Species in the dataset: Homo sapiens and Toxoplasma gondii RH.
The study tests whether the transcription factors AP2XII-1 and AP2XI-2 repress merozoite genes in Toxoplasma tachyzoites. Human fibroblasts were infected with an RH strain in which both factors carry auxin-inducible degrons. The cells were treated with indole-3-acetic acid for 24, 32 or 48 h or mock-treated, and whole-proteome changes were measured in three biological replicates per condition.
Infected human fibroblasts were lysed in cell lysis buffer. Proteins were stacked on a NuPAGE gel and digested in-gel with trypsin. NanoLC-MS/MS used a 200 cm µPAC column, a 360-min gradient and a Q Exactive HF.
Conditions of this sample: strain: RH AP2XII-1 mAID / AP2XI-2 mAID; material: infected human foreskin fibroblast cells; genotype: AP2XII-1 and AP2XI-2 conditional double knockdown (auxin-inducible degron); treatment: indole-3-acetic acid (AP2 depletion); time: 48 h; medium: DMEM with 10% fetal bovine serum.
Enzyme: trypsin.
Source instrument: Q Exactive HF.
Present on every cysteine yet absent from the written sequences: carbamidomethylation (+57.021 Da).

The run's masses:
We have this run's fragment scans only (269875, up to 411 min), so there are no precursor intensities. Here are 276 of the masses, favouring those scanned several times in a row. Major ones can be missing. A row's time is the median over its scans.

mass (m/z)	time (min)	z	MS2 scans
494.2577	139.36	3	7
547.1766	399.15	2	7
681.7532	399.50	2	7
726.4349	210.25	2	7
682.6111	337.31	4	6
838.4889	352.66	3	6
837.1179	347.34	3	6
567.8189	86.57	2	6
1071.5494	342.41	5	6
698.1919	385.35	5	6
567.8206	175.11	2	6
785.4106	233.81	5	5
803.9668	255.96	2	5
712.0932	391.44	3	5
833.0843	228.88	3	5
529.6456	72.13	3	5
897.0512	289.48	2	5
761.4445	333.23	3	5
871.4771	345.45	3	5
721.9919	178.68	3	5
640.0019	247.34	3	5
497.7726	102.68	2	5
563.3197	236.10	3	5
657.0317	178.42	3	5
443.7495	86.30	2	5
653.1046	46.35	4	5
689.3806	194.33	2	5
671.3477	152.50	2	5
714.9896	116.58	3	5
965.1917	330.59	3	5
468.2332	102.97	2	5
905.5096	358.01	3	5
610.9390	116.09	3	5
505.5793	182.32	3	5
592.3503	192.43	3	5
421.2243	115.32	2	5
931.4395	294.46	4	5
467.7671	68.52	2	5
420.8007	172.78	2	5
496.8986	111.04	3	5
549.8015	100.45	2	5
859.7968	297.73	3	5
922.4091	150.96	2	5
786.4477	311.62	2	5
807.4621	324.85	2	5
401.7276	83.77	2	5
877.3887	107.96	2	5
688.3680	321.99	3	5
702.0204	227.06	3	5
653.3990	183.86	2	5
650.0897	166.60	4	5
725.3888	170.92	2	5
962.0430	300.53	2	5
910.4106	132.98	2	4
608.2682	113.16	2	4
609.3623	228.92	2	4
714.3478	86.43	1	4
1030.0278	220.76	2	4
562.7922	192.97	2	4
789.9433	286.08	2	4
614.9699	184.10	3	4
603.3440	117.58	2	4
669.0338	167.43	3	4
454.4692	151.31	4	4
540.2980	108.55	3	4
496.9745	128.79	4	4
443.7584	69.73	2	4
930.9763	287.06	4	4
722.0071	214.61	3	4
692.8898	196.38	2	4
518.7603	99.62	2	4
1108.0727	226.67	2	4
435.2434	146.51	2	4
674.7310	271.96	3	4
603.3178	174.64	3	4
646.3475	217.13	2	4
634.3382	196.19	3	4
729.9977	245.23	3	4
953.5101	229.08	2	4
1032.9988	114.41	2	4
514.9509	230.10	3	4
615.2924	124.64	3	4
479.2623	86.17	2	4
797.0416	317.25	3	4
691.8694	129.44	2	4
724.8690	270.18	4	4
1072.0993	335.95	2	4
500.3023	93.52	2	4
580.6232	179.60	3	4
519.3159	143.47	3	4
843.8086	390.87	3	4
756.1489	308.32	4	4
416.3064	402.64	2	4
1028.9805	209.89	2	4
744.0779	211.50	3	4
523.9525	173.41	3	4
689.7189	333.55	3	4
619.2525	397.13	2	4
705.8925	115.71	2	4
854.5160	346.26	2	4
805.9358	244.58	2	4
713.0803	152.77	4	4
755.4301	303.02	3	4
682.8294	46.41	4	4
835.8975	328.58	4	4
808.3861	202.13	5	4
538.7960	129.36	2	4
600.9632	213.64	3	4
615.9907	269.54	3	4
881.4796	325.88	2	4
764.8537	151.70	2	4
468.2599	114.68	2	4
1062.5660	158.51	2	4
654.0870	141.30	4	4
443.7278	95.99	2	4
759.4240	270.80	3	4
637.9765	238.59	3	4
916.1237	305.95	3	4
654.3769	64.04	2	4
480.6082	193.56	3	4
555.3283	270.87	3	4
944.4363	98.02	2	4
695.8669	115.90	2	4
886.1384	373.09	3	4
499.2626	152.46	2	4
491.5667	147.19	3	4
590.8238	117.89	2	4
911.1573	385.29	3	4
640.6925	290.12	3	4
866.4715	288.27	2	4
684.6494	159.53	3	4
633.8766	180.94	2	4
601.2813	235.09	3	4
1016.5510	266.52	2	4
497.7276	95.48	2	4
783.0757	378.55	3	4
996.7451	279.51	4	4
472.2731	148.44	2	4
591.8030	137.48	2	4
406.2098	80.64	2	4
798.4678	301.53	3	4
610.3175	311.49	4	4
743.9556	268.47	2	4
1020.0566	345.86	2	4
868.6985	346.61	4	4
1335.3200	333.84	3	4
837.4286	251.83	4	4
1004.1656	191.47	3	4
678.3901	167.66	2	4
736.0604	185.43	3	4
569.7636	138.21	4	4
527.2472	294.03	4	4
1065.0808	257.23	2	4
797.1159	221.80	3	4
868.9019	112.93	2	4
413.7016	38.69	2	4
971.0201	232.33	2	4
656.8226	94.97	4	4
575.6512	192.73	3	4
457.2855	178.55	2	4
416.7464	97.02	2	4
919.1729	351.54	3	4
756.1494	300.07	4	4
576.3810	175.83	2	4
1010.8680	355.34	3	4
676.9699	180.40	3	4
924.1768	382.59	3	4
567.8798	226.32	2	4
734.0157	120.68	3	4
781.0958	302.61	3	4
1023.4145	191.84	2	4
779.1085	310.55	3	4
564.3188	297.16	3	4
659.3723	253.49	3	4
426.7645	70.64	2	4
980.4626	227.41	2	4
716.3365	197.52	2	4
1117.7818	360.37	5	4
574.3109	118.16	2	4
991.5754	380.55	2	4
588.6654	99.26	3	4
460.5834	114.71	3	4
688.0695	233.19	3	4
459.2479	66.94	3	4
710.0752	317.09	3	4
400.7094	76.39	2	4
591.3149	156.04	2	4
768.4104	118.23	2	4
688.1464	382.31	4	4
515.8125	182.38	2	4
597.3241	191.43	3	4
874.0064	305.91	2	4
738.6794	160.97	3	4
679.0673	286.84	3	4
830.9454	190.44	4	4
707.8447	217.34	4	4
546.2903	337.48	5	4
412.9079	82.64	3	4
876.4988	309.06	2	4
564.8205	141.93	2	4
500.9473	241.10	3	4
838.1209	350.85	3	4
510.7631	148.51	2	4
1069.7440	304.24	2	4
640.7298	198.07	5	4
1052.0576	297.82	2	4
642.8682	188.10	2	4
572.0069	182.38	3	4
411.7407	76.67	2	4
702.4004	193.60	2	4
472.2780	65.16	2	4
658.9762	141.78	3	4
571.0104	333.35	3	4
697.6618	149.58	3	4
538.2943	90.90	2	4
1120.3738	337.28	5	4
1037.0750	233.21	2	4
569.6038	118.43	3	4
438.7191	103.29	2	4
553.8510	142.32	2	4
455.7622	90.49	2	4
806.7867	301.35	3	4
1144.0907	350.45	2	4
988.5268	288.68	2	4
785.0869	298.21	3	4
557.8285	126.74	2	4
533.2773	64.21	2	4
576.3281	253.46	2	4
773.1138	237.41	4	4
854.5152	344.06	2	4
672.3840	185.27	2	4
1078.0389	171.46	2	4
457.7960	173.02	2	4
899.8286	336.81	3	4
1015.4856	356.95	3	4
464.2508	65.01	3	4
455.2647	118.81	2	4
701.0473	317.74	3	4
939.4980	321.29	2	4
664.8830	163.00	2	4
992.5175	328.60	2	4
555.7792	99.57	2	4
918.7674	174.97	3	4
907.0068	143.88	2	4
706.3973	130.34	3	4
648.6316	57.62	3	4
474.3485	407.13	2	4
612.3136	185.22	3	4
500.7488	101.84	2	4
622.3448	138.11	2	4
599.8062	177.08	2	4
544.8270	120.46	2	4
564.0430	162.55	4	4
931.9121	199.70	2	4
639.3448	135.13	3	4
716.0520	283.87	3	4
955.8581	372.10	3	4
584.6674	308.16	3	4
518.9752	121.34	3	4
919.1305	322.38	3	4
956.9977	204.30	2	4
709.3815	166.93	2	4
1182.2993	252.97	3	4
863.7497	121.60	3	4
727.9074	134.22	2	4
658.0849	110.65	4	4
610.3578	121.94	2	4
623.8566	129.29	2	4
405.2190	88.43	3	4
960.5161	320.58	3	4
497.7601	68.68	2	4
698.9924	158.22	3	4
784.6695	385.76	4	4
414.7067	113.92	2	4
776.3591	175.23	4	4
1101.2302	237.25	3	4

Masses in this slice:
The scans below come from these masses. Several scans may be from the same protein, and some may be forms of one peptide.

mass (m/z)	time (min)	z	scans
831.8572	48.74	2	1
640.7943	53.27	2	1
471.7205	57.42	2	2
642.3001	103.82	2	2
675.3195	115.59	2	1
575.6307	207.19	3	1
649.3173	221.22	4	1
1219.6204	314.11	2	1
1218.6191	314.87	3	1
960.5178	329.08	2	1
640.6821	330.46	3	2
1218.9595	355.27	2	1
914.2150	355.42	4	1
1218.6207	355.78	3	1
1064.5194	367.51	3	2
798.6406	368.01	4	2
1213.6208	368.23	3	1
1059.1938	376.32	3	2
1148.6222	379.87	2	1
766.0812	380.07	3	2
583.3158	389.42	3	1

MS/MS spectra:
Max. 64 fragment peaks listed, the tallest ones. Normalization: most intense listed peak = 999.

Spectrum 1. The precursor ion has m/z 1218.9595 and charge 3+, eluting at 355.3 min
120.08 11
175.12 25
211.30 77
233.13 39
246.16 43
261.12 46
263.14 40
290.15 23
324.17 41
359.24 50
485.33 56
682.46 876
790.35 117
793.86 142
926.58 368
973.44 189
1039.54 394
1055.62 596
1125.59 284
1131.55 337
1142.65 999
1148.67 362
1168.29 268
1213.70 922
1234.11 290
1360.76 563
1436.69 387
Putative IDs:
* FAAAQAIGQM(+15.99)SLDQTPYVQEQFASEMLPLLIAR selected as M+1 - very likely, 85%
Ions assigned:
175.12 y1
246.16 y2
359.24 y3
682.46 y6
926.58 y8
1055.62 y9
1142.65 y10
1213.70 y11
1360.76 y12
290.15 b3
233.13 internal PY-CO
261.12 internal PY
263.14 internal YV
120.08 immonium F

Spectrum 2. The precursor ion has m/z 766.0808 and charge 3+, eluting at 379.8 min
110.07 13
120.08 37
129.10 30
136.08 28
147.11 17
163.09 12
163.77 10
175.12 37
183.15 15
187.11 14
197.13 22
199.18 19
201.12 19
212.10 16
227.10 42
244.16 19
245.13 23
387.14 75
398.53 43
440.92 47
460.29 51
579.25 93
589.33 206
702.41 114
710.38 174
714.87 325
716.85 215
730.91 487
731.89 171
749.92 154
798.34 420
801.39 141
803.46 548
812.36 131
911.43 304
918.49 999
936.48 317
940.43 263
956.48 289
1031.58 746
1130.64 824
Putative IDs:
* AAPECPSVQLLVIDTLEATLR - near certain, 99%
Ions assigned:
175.12 y1
460.29 y4
589.33 y5
702.41 y6
803.46 y7
918.49 y8
1031.58 y9
1130.64 y10
812.36 b8
940.43 b9
227.10 internal PE
387.14 internal PEC

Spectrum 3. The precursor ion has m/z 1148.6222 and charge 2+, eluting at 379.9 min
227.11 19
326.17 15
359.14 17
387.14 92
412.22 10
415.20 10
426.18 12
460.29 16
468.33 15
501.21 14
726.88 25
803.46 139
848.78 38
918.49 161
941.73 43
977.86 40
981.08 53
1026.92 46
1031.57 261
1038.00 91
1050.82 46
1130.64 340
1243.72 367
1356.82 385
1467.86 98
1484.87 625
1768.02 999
The same neutral mass as scan 2, in a different charge state and at about the same time. The peaks in common include scan 2's y4, y7, y8, y9 and y10.
Putative IDs:
* AAPECPSVQLLVIDTLEATLR - very likely, 90%
Ions assigned:
460.29 y4
803.46 y7
918.49 y8
1031.57 y9
1130.64 y10
1243.72 y11
1356.82 y12
1484.87 y13
1768.02 y16
387.14 internal PEC
412.22 internal PSVQ

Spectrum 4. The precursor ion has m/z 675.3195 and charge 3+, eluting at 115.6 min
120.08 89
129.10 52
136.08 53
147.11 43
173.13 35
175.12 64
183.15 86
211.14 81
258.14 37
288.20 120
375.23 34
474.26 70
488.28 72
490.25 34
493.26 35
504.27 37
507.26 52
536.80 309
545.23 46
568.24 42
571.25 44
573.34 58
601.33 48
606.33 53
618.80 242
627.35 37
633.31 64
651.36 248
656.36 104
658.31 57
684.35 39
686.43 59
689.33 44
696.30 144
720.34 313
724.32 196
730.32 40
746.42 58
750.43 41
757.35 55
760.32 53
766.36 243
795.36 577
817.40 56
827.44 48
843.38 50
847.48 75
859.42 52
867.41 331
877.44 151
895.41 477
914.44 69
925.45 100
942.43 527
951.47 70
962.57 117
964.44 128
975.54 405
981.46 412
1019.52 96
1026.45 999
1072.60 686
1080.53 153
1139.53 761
Putative IDs:
* VQGHACAAFVNFSEEVEK selected as M+2 - near certain, 99%
Ions assigned:
147.11 y1
375.23 y3
504.27 y4
633.31 y5
720.34 y6
867.41 y7
981.46 y8
1080.53 y9
493.26 b5
724.32 b7
795.36 b8
942.43 b9
129.10 y1-H2O
258.14 y2-H2O
964.44 y8-NH3
914.44 a9
120.08 immonium F

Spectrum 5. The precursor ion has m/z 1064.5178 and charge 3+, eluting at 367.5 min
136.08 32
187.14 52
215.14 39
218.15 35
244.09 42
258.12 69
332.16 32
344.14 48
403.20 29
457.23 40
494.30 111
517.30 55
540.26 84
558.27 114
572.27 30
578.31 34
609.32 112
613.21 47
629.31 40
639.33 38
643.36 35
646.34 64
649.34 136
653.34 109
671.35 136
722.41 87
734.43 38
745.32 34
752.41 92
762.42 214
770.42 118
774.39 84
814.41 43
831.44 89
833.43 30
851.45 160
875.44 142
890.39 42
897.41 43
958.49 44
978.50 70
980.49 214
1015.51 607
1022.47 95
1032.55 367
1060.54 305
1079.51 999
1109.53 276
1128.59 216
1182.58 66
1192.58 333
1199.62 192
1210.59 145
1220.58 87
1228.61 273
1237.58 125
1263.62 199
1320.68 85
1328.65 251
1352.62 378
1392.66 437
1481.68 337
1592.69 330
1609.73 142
Putative IDs:
* FVALM(+15.99)AISQTIEYVQEDQEEELDYIAK - near certain, 99%
Ions assigned:
218.15 y2
494.30 y4
609.32 y5
722.41 y6
851.45 y7
980.49 y8
1109.53 y9
1237.58 y10
1352.62 y11
1481.68 y12
1609.73 y13
578.31 b5
649.34 b6
762.42 b7
1320.68 b12
833.43 y7-H2O
1220.58 y10-NH3
1592.69 y13-NH3
831.44 b8-H2O
1060.54 b10-H2O
734.43 a7
332.16 internal ALM(+15.99)
403.20 internal ALM(+15.99)A
136.08 immonium Y

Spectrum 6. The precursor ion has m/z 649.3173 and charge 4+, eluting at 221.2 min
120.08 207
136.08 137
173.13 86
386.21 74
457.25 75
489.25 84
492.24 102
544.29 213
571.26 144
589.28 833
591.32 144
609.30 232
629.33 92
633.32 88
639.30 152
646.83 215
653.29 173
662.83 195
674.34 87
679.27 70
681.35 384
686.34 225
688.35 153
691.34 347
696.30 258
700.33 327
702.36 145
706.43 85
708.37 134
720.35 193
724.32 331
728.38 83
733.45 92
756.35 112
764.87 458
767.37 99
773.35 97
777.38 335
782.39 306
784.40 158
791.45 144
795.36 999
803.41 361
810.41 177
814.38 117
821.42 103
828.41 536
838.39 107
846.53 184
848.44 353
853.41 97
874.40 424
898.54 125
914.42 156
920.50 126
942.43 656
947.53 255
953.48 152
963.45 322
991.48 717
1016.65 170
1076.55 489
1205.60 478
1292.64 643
Putative IDs:
* VQGHACAAFVNFSEEVEKAEMLK - near certain, 99%
Ions assigned:
591.32 y5
848.44 y7
947.53 y8
1076.55 y9
1205.60 y10
1292.64 y11
646.83 y11++
720.35 y12++
777.38 y13++
653.29 b6
724.32 b7
795.36 b8
942.43 b9
120.08 immonium F

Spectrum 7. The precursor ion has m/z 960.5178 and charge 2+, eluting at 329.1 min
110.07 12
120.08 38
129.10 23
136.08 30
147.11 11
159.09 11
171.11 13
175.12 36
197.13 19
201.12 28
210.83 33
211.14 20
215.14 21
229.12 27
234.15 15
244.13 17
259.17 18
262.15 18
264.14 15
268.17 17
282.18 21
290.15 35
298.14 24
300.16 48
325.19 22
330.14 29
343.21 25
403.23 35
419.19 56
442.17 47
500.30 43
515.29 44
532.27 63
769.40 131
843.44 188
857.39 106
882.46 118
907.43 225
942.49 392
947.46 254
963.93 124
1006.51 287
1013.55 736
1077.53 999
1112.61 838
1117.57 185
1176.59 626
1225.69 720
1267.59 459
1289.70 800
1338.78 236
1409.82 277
Putative IDs:
* VEAFALLVAVVEDM(+15.99)NKR - near certain, 98%
Ions assigned:
175.12 y1
907.43 y7
1006.51 y8
1077.53 y9
1176.59 y10
1289.70 y11
229.12 b2
300.16 b3
500.30 y4-CH4SO
843.44 y7-CH4SO
1013.55 y9-CH4SO
1112.61 y10-CH4SO
1225.69 y11-CH4SO
1338.78 y12-CH4SO
1409.82 y13-CH4SO
201.12 a2
290.15 internal AFA
403.23 internal AFAL
419.19 internal EAFA
120.08 immonium F

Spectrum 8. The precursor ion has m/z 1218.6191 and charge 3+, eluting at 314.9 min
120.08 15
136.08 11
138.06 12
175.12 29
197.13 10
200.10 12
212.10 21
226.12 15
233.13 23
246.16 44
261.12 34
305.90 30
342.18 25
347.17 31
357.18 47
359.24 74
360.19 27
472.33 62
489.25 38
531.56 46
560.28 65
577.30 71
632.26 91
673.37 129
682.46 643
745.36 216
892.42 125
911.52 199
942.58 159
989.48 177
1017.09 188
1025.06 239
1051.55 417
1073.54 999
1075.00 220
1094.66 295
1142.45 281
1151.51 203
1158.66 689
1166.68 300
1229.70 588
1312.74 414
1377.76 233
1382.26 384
Putative IDs:
* FAAAQAIGQMSLDQTPYVQEQFASEM(+15.99)LPLLIAR - very likely, 90%
Ions assigned:
175.12 y1
246.16 y2
359.24 y3
472.33 y4
682.46 y6
942.58 y8
1158.66 y10
1229.70 y11
489.25 b5
560.28 b6
673.37 b7
989.48 b10
1094.66 y10-CH4SO
342.18 internal AAAQ
347.17 internal QFA
357.18 internal LDQ
360.19 internal PYV
745.36 internal PYVQEQ
120.08 immonium F
136.08 immonium Y

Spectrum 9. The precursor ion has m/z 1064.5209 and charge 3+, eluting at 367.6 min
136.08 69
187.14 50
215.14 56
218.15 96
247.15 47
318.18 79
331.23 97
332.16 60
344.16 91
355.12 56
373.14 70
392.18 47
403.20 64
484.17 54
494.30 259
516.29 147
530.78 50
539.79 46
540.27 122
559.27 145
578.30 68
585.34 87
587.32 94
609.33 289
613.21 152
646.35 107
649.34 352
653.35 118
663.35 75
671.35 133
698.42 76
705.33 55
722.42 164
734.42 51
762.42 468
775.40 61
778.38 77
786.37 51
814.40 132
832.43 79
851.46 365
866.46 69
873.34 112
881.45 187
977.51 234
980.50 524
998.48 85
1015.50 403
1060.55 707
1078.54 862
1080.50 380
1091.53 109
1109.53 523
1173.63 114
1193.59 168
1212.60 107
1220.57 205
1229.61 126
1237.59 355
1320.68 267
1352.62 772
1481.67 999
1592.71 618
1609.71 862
Same precursor as scan 5 and at about the same time. The peaks in common include scan 5's y6, y7, y8, y9, y10, y11, y12 and y13.
Putative IDs:
* FVALM(+15.99)AISQTIEYVQEDQEEELDYIAK - near certain, 99%
Ions assigned:
218.15 y2
331.23 y3
494.30 y4
609.33 y5
722.42 y6
851.46 y7
980.50 y8
1109.53 y9
1237.59 y10
1352.62 y11
1481.67 y12
1609.71 y13
247.15 b2
318.18 b3
578.30 b5
649.34 b6
762.42 b7
977.51 b9
1078.54 b10
1320.68 b12
1091.53 y9-H2O
1220.57 y10-NH3
1592.71 y13-NH3
585.34 b6-CH4SO
1060.55 b10-H2O
1173.63 b11-H2O
734.42 a7
187.14 internal TI-CO
215.14 internal TI
332.16 internal ALM(+15.99)
355.12 internal QED-H2O
373.14 internal QED
392.18 internal EYV
403.20 internal ALM(+15.99)A
136.08 immonium Y

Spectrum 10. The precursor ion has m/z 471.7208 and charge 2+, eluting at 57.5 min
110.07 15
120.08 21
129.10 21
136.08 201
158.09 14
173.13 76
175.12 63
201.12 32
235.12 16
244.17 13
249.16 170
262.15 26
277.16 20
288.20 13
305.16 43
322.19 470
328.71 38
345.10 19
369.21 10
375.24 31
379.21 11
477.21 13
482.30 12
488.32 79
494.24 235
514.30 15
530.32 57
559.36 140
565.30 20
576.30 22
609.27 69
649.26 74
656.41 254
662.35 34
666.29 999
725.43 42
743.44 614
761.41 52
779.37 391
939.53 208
Putative IDs:
* YLGDGDFR - near certain, 99%
Ions assigned:
175.12 y1
322.19 y2
494.24 y4
609.27 y5
666.29 y6
779.37 y7
277.16 b2
158.09 y1-NH3
305.16 y2-NH3
477.21 y4-NH3
649.26 y6-NH3
249.16 a2
345.10 internal GDGD
120.08 immonium F
136.08 immonium Y

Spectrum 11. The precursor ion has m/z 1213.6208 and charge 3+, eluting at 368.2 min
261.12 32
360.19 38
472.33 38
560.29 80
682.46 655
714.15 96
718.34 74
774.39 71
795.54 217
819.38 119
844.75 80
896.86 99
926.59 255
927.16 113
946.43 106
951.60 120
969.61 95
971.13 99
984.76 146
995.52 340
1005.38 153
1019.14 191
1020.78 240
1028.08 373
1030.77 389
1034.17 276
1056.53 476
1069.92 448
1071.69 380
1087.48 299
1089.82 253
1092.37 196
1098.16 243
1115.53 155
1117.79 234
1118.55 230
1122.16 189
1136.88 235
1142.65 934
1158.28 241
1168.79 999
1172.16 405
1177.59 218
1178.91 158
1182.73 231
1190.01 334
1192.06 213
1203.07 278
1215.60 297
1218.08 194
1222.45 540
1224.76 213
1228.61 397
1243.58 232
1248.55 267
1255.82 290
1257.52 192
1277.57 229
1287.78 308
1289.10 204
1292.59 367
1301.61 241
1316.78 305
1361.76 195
Putative IDs:
* FAAAQAIGQMSLDQTPYVQEQFASEMLPLLIAR selected as M+1 - toss-up, 50%
Ions assigned:
472.33 y4
682.46 y6
795.54 y7
926.59 y8
1142.65 y10
560.29 b6
995.52 y17-H2O++

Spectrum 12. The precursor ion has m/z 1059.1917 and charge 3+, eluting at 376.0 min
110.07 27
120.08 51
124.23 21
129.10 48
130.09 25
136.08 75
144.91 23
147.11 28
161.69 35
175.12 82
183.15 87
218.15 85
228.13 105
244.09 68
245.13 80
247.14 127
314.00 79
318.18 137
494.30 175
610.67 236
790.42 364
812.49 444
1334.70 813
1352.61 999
Compared with scan 5, the neutral mass is about 15.98 Da lighter. Shared peaks include that scan's y2, y4 and y11.
Putative IDs:
* FVALMAISQTIEYVQEDQEEELDYIAK - toss-up, 60%
Ions assigned:
147.11 y1
218.15 y2
494.30 y4
1352.61 y11
247.14 b2
318.18 b3
129.10 y1-H2O
130.09 y1-NH3
228.13 internal VQ
244.09 internal DQ
245.13 internal LM
120.08 immonium F
136.08 immonium Y

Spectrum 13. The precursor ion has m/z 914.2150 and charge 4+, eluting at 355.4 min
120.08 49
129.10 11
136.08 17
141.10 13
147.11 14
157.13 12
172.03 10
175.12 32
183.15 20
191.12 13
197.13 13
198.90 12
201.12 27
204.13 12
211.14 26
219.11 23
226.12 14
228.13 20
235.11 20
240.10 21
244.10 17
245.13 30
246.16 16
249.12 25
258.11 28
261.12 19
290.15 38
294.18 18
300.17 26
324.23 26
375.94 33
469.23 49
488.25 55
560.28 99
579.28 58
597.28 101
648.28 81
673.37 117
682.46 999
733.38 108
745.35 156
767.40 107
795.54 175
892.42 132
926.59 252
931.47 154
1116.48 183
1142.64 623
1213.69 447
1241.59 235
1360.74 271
Same neutral mass as scan 8, at another charge, but 41 min later. A modification may sit on another residue here, which would move the fragments between the two sites. The peaks in common include that scan's b6, b7, y1, y2 and y6.
Putative IDs:
* FAAAQAIGQM(+15.99)SLDQTPYVQEQFASEMLPLLIAR - very likely, 90%
Ions assigned:
175.12 y1
246.16 y2
682.46 y6
795.54 y7
926.59 y8
1142.64 y10
1213.69 y11
1360.74 y12
219.11 b2
290.15 b3
560.28 b6
673.37 b7
191.12 a2
183.15 internal LP-CO
201.12 internal SL
211.14 internal LP
228.13 internal VQ
240.10 internal QE-H2O
244.10 internal DQ
258.11 internal QE
261.12 internal PY
324.23 internal LPL
488.25 internal PYVQ
745.35 internal PYVQEQ
120.08 immonium F
136.08 immonium Y

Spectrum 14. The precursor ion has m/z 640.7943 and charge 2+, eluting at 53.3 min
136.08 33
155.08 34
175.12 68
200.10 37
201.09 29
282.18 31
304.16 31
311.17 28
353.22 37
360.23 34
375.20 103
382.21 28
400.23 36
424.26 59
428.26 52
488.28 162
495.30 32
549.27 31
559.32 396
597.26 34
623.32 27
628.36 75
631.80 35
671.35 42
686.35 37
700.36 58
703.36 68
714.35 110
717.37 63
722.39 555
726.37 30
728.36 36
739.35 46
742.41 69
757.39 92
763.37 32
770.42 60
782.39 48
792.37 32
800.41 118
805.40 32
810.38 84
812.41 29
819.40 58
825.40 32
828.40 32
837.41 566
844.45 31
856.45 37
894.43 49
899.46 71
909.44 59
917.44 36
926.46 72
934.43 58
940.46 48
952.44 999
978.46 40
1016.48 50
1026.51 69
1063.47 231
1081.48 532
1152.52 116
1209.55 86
Putative IDs:
* AGAEDDYALAER - near certain, 99%
Ions assigned:
175.12 y1
304.16 y2
375.20 y3
488.28 y4
559.32 y5
722.39 y6
837.41 y7
952.44 y8
1081.48 y9
1152.52 y10
1209.55 y11
200.10 b3
819.40 y7-H2O
934.43 y8-H2O
1063.47 y9-H2O
201.09 internal AE
136.08 immonium Y

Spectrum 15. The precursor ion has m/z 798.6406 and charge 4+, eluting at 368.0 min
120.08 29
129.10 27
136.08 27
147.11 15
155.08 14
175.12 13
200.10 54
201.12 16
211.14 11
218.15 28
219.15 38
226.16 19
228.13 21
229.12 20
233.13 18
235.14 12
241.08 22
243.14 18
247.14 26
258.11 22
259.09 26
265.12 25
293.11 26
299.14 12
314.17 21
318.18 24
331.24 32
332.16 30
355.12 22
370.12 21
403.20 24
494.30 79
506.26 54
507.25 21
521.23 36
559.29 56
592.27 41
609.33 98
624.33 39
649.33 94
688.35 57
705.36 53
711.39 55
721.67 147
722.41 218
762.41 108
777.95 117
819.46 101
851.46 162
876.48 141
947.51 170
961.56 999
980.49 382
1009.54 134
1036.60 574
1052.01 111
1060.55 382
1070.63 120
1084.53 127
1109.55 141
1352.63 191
Same neutral mass as scan 5, in a different charge state. Recurring here: scan 5's y2, y4, y5, y6, y7, y8, y9 and y11.
Putative IDs:
* FVALM(+15.99)AISQTIEYVQEDQEEELDYIAK - near certain, 99%
Ions assigned:
147.11 y1
218.15 y2
331.24 y3
494.30 y4
609.33 y5
722.41 y6
851.46 y7
980.49 y8
1109.55 y9
1352.63 y11
247.14 b2
318.18 b3
129.10 y1-H2O
201.12 y2-NH3
1060.55 b10-H2O
219.15 a2
332.16 internal ALM(+15.99)
403.20 internal ALM(+15.99)A
507.25 internal TIEY
521.23 internal ELDY
120.08 immonium F
136.08 immonium Y

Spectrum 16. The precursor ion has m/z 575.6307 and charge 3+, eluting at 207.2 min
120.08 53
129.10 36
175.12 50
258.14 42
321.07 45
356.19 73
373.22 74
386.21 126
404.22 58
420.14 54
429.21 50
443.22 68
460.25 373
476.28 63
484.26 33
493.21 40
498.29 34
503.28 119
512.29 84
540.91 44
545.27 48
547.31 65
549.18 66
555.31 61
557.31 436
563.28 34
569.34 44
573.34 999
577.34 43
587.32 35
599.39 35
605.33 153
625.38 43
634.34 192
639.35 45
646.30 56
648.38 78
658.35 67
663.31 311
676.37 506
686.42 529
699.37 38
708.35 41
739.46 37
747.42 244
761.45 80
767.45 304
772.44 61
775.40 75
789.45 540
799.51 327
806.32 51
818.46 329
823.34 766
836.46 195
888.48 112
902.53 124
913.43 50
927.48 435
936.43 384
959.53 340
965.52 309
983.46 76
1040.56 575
Putative IDs:
* KYAIEALLCCVEQK - near certain, 99%
Ions assigned:
404.22 y3
503.28 y4
663.31 y5
823.34 y6
936.43 y7
476.28 b4
605.33 b5
676.37 b6
789.45 b7
902.53 b8
129.10 y1-H2O
258.14 y2-NH3
386.21 y3-H2O
806.32 y6-NH3
708.35 y12-H2O++
587.32 b5-H2O
658.35 b6-H2O
772.44 b7-NH3
577.34 a5
761.45 a7
420.14 internal CCV
549.18 internal CCVE
Likely interfering peptide: KPPAYPICLILSPTR [z=3] - y1 175.12, y3 373.22, y4 460.25, b5 557.31, y5 573.34, y6 686.42, b7 767.45, b8 927.48, b9 1040.56

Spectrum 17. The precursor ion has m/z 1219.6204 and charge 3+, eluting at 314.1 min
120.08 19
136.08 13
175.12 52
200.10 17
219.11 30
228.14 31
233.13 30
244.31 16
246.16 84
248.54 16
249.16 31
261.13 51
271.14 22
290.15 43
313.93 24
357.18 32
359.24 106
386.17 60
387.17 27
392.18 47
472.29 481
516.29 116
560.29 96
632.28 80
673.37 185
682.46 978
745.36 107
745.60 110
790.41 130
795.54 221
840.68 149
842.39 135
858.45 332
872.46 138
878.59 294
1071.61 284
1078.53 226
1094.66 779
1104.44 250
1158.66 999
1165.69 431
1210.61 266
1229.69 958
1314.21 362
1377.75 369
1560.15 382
Putative IDs:
* FAAAQAIGQMSLDQTPYVQEQFASEM(+15.99)LPLLIAR selected as M+3 - likely, 75%
* FAAAQAIGQMSLDQ(+0.98)TPYVQEQFASEM(+15.99)LPLLIAR selected as M+2 - long shot, 5%
* FAAAQAIGQMSLDQTPYVQ(+0.98)EQFASEM(+15.99)LPLLIAR selected as M+2 - long shot, 5%
The extra dalton could be deamidation or an isotope peak.
Ions assigned, taking the likeliest candidate:
175.12 y1
246.16 y2
359.24 y3
682.46 y6
795.54 y7
1071.61 y9
1158.66 y10
1229.69 y11
219.11 b2
290.15 b3
560.29 b6
673.37 b7
858.45 b9
878.59 y8-CH4SO
1094.66 y10-CH4SO
872.46 y15-H2O++
200.10 internal AQ
228.14 internal VQ
233.13 internal PY-CO
261.13 internal PY
271.14 internal AAQ
357.18 internal LDQ
386.17 internal QEQ
120.08 immonium F
136.08 immonium Y

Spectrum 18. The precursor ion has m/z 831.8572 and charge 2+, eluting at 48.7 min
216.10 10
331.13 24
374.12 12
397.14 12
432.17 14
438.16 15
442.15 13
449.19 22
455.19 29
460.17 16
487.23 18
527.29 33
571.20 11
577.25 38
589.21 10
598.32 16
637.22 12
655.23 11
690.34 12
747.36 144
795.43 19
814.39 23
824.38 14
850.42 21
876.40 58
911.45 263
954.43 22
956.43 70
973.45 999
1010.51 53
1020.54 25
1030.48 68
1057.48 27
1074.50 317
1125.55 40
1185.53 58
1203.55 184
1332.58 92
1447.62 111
Putative IDs:
* TNDEETPEGLQNCR - near certain, 99%
Ions assigned:
449.19 y3
577.25 y4
690.34 y5
747.36 y6
876.40 y7
973.45 y8
487.23 y8++
1074.50 y9
1203.55 y10
1332.58 y11
1447.62 y12
216.10 b2
331.13 b3
460.17 b4
589.21 b5
432.17 y3-NH3
956.43 y8-NH3
1057.48 y9-NH3
1185.53 y10-H2O
571.20 b5-H2O
374.12 internal DEE

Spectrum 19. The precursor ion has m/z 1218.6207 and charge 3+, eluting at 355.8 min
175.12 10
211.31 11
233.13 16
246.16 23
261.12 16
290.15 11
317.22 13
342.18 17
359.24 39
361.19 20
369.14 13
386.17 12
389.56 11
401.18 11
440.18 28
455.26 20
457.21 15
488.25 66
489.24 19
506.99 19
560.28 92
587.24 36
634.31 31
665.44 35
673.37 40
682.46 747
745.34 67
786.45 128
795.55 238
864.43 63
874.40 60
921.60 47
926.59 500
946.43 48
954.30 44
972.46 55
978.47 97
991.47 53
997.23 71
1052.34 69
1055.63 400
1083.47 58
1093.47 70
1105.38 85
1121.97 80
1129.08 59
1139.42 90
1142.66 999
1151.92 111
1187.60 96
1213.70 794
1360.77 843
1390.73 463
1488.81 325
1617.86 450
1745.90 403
Same precursor as scan 8, but 41 min later. A modification may sit on another residue here, which would move the fragments between the two sites. The peaks in common include that scan's b5, b6, b7, y1, y2, y3 and y6.
Putative IDs:
* FAAAQAIGQM(+15.99)SLDQTPYVQEQFASEMLPLLIAR - near certain, 99%
Ions assigned:
175.12 y1
246.16 y2
359.24 y3
682.46 y6
795.55 y7
926.59 y8
1055.63 y9
1142.66 y10
1213.70 y11
1360.77 y12
1488.81 y13
1617.86 y14
1745.90 y15
290.15 b3
361.19 b4
489.24 b5
560.28 b6
673.37 b7
665.44 y6-NH3
1187.60 b12-H2O
233.13 internal PY-CO
261.12 internal PY
342.18 internal AAAQ
386.17 internal QEQ
488.25 internal PYVQ

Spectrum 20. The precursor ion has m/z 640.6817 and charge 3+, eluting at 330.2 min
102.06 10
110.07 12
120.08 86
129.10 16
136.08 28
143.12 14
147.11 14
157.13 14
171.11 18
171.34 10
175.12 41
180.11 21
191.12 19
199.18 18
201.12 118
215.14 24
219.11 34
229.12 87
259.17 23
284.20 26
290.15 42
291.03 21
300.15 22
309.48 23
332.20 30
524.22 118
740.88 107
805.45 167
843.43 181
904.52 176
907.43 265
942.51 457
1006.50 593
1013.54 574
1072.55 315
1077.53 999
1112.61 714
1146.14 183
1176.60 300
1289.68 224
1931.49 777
Same neutral mass as scan 7, at another charge. Recurring here: that scan's b2, b3, y1, y7, y8, y9, y10 and y11.
Putative IDs:
* VEAFALLVAVVEDM(+15.99)NKR - near certain, 99%
Ions assigned:
175.12 y1
907.43 y7
1006.50 y8
1077.53 y9
1176.60 y10
1289.68 y11
229.12 b2
300.15 b3
843.43 y7-CH4SO
1013.54 y9-CH4SO
1112.61 y10-CH4SO
201.12 a2
284.20 internal LVA
290.15 internal AFA
332.20 internal FAL
102.06 immonium E
120.08 immonium F

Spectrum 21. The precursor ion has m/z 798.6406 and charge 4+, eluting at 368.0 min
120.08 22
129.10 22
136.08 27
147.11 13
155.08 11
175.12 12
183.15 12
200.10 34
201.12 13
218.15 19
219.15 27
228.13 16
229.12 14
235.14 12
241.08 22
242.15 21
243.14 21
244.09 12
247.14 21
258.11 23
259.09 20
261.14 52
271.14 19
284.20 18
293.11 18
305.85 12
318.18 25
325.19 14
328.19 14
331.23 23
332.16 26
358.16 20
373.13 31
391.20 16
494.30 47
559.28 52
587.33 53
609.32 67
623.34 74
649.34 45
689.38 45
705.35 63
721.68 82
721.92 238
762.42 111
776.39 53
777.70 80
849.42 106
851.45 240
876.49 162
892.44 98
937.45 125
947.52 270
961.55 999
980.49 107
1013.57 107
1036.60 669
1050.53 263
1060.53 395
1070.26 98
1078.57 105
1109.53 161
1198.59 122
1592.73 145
Same precursor as scan 15 and at about the same time. Recurring here: that scan's y1, y2, y3, y4, y5, y7, y8 and y9.
Putative IDs:
* FVALM(+15.99)AISQTIEYVQEDQEEELDYIAK - near certain, 99%
Ions assigned:
147.11 y1
218.15 y2
331.23 y3
494.30 y4
609.32 y5
851.45 y7
980.49 y8
1109.53 y9
247.14 b2
318.18 b3
649.34 b6
762.42 b7
1078.57 b10
129.10 y1-H2O
201.12 y2-NH3
219.15 a2
284.20 internal VAL
332.16 internal ALM(+15.99)
358.16 internal ELD
373.13 internal QED
120.08 immonium F
136.08 immonium Y

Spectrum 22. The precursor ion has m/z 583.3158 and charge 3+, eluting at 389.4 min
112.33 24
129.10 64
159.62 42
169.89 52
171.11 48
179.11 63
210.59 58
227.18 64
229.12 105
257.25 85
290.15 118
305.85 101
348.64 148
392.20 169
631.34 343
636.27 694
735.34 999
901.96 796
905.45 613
Relative to scan 7, this peptide measures about 172.10 Da lighter. The peaks in common include that scan's b2. Shifted by that mass: scan 7's y7 to 735.34 (y6 here), y9 to 905.45 (y8 here).
Putative IDs:
* VEAFALLVAVVEDMNK - very likely, 90%
Ions assigned:
392.20 y3
636.27 y5
735.34 y6
905.45 y8
229.12 b2
631.34 b6
129.10 y1-H2O
171.11 internal VA
227.18 internal LL
290.15 internal AFA

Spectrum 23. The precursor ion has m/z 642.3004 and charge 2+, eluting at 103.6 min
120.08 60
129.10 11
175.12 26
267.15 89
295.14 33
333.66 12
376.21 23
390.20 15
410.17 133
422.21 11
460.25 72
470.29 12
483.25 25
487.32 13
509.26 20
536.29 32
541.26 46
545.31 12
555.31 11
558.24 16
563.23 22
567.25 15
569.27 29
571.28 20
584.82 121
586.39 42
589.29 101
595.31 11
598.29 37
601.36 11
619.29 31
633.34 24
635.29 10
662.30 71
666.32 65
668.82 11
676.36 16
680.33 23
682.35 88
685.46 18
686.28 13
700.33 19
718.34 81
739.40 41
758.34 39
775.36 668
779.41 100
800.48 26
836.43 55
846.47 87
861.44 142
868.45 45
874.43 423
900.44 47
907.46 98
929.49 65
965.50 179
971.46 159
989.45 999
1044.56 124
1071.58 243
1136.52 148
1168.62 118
Putative IDs:
* FFDVGEEGLDR - near certain, 99%
Ions assigned:
175.12 y1
460.25 y4
589.29 y5
718.34 y6
775.36 y7
874.43 y8
989.45 y9
1136.52 y10
295.14 b2
410.17 b3
700.33 y6-H2O
267.15 a2
120.08 immonium F
Likely interfering peptide: AM(+15.99)CLAVPPPISTQEAVAR [z=3] - y5 545.31, b5 563.23, b6 662.30, y8 861.44, y10 1071.58

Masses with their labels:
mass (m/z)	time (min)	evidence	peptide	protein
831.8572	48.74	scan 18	TNDEETPEGLQNCR	HEAT repeat-containing protein (B6KJ39)
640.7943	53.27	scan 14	AGAEDDYALAER	HEAT repeat-containing protein (B6KJ39)
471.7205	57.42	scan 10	YLGDGDFR	HEAT repeat-containing protein (B6KJ39)
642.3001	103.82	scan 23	FFDVGEEGLDR	HEAT repeat-containing protein (B6KJ39)
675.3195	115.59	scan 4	VQGHACAAFVNFSEEVEK selected as M+2	HEAT repeat-containing protein (B6KJ39)
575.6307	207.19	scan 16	KYAIEALLCCVEQK	HEAT repeat-containing protein (B6KJ39)
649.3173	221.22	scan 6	VQGHACAAFVNFSEEVEKAEMLK	HEAT repeat-containing protein (B6KJ39)
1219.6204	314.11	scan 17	FAAAQAIGQMSLDQTPYVQEQFASEM(+15.99)LPLLIAR selected as M+3 (uncertain)	HEAT repeat-containing protein (B6KJ39)
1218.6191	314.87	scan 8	FAAAQAIGQMSLDQTPYVQEQFASEM(+15.99)LPLLIAR	HEAT repeat-containing protein (B6KJ39)
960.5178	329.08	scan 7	VEAFALLVAVVEDM(+15.99)NKR	HEAT repeat-containing protein (B6KJ39)
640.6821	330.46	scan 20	VEAFALLVAVVEDM(+15.99)NKR	HEAT repeat-containing protein (B6KJ39)
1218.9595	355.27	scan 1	FAAAQAIGQM(+15.99)SLDQTPYVQEQFASEMLPLLIAR selected as M+1	HEAT repeat-containing protein (B6KJ39)
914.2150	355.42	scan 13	FAAAQAIGQM(+15.99)SLDQTPYVQEQFASEMLPLLIAR	HEAT repeat-containing protein (B6KJ39)
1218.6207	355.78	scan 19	FAAAQAIGQM(+15.99)SLDQTPYVQEQFASEMLPLLIAR	HEAT repeat-containing protein (B6KJ39)
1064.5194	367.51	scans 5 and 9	FVALM(+15.99)AISQTIEYVQEDQEEELDYIAK	HEAT repeat-containing protein (B6KJ39)
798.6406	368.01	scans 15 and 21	FVALM(+15.99)AISQTIEYVQEDQEEELDYIAK	HEAT repeat-containing protein (B6KJ39)
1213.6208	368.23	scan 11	FAAAQAIGQMSLDQTPYVQEQFASEMLPLLIAR selected as M+1 (uncertain)	HEAT repeat-containing protein (B6KJ39), if the peptide is right
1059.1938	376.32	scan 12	FVALMAISQTIEYVQEDQEEELDYIAK (uncertain)	HEAT repeat-containing protein (B6KJ39), if the peptide is right
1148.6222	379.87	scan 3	AAPECPSVQLLVIDTLEATLR	HEAT repeat-containing protein (B6KJ39)
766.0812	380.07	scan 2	AAPECPSVQLLVIDTLEATLR	HEAT repeat-containing protein (B6KJ39)
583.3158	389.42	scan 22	VEAFALLVAVVEDMNK	HEAT repeat-containing protein (B6KJ39)

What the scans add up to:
- Scans 1, 2, 3, 4, 5, 6, 7, 8, 9, 10, 13, 14, 15, 16, 17, 18, 19, 20, 21, 22 and 23: 12 peptides of HEAT repeat-containing protein (BN1205_026320, B6KJ39, Toxoplasma gondii). These scans cover residues 188-204, 217-249, 338-365, 410-420, 464-490, 495-502, 505-537 and 545-567 of its 1238 residues. Scans 11 and 12 may belong here too.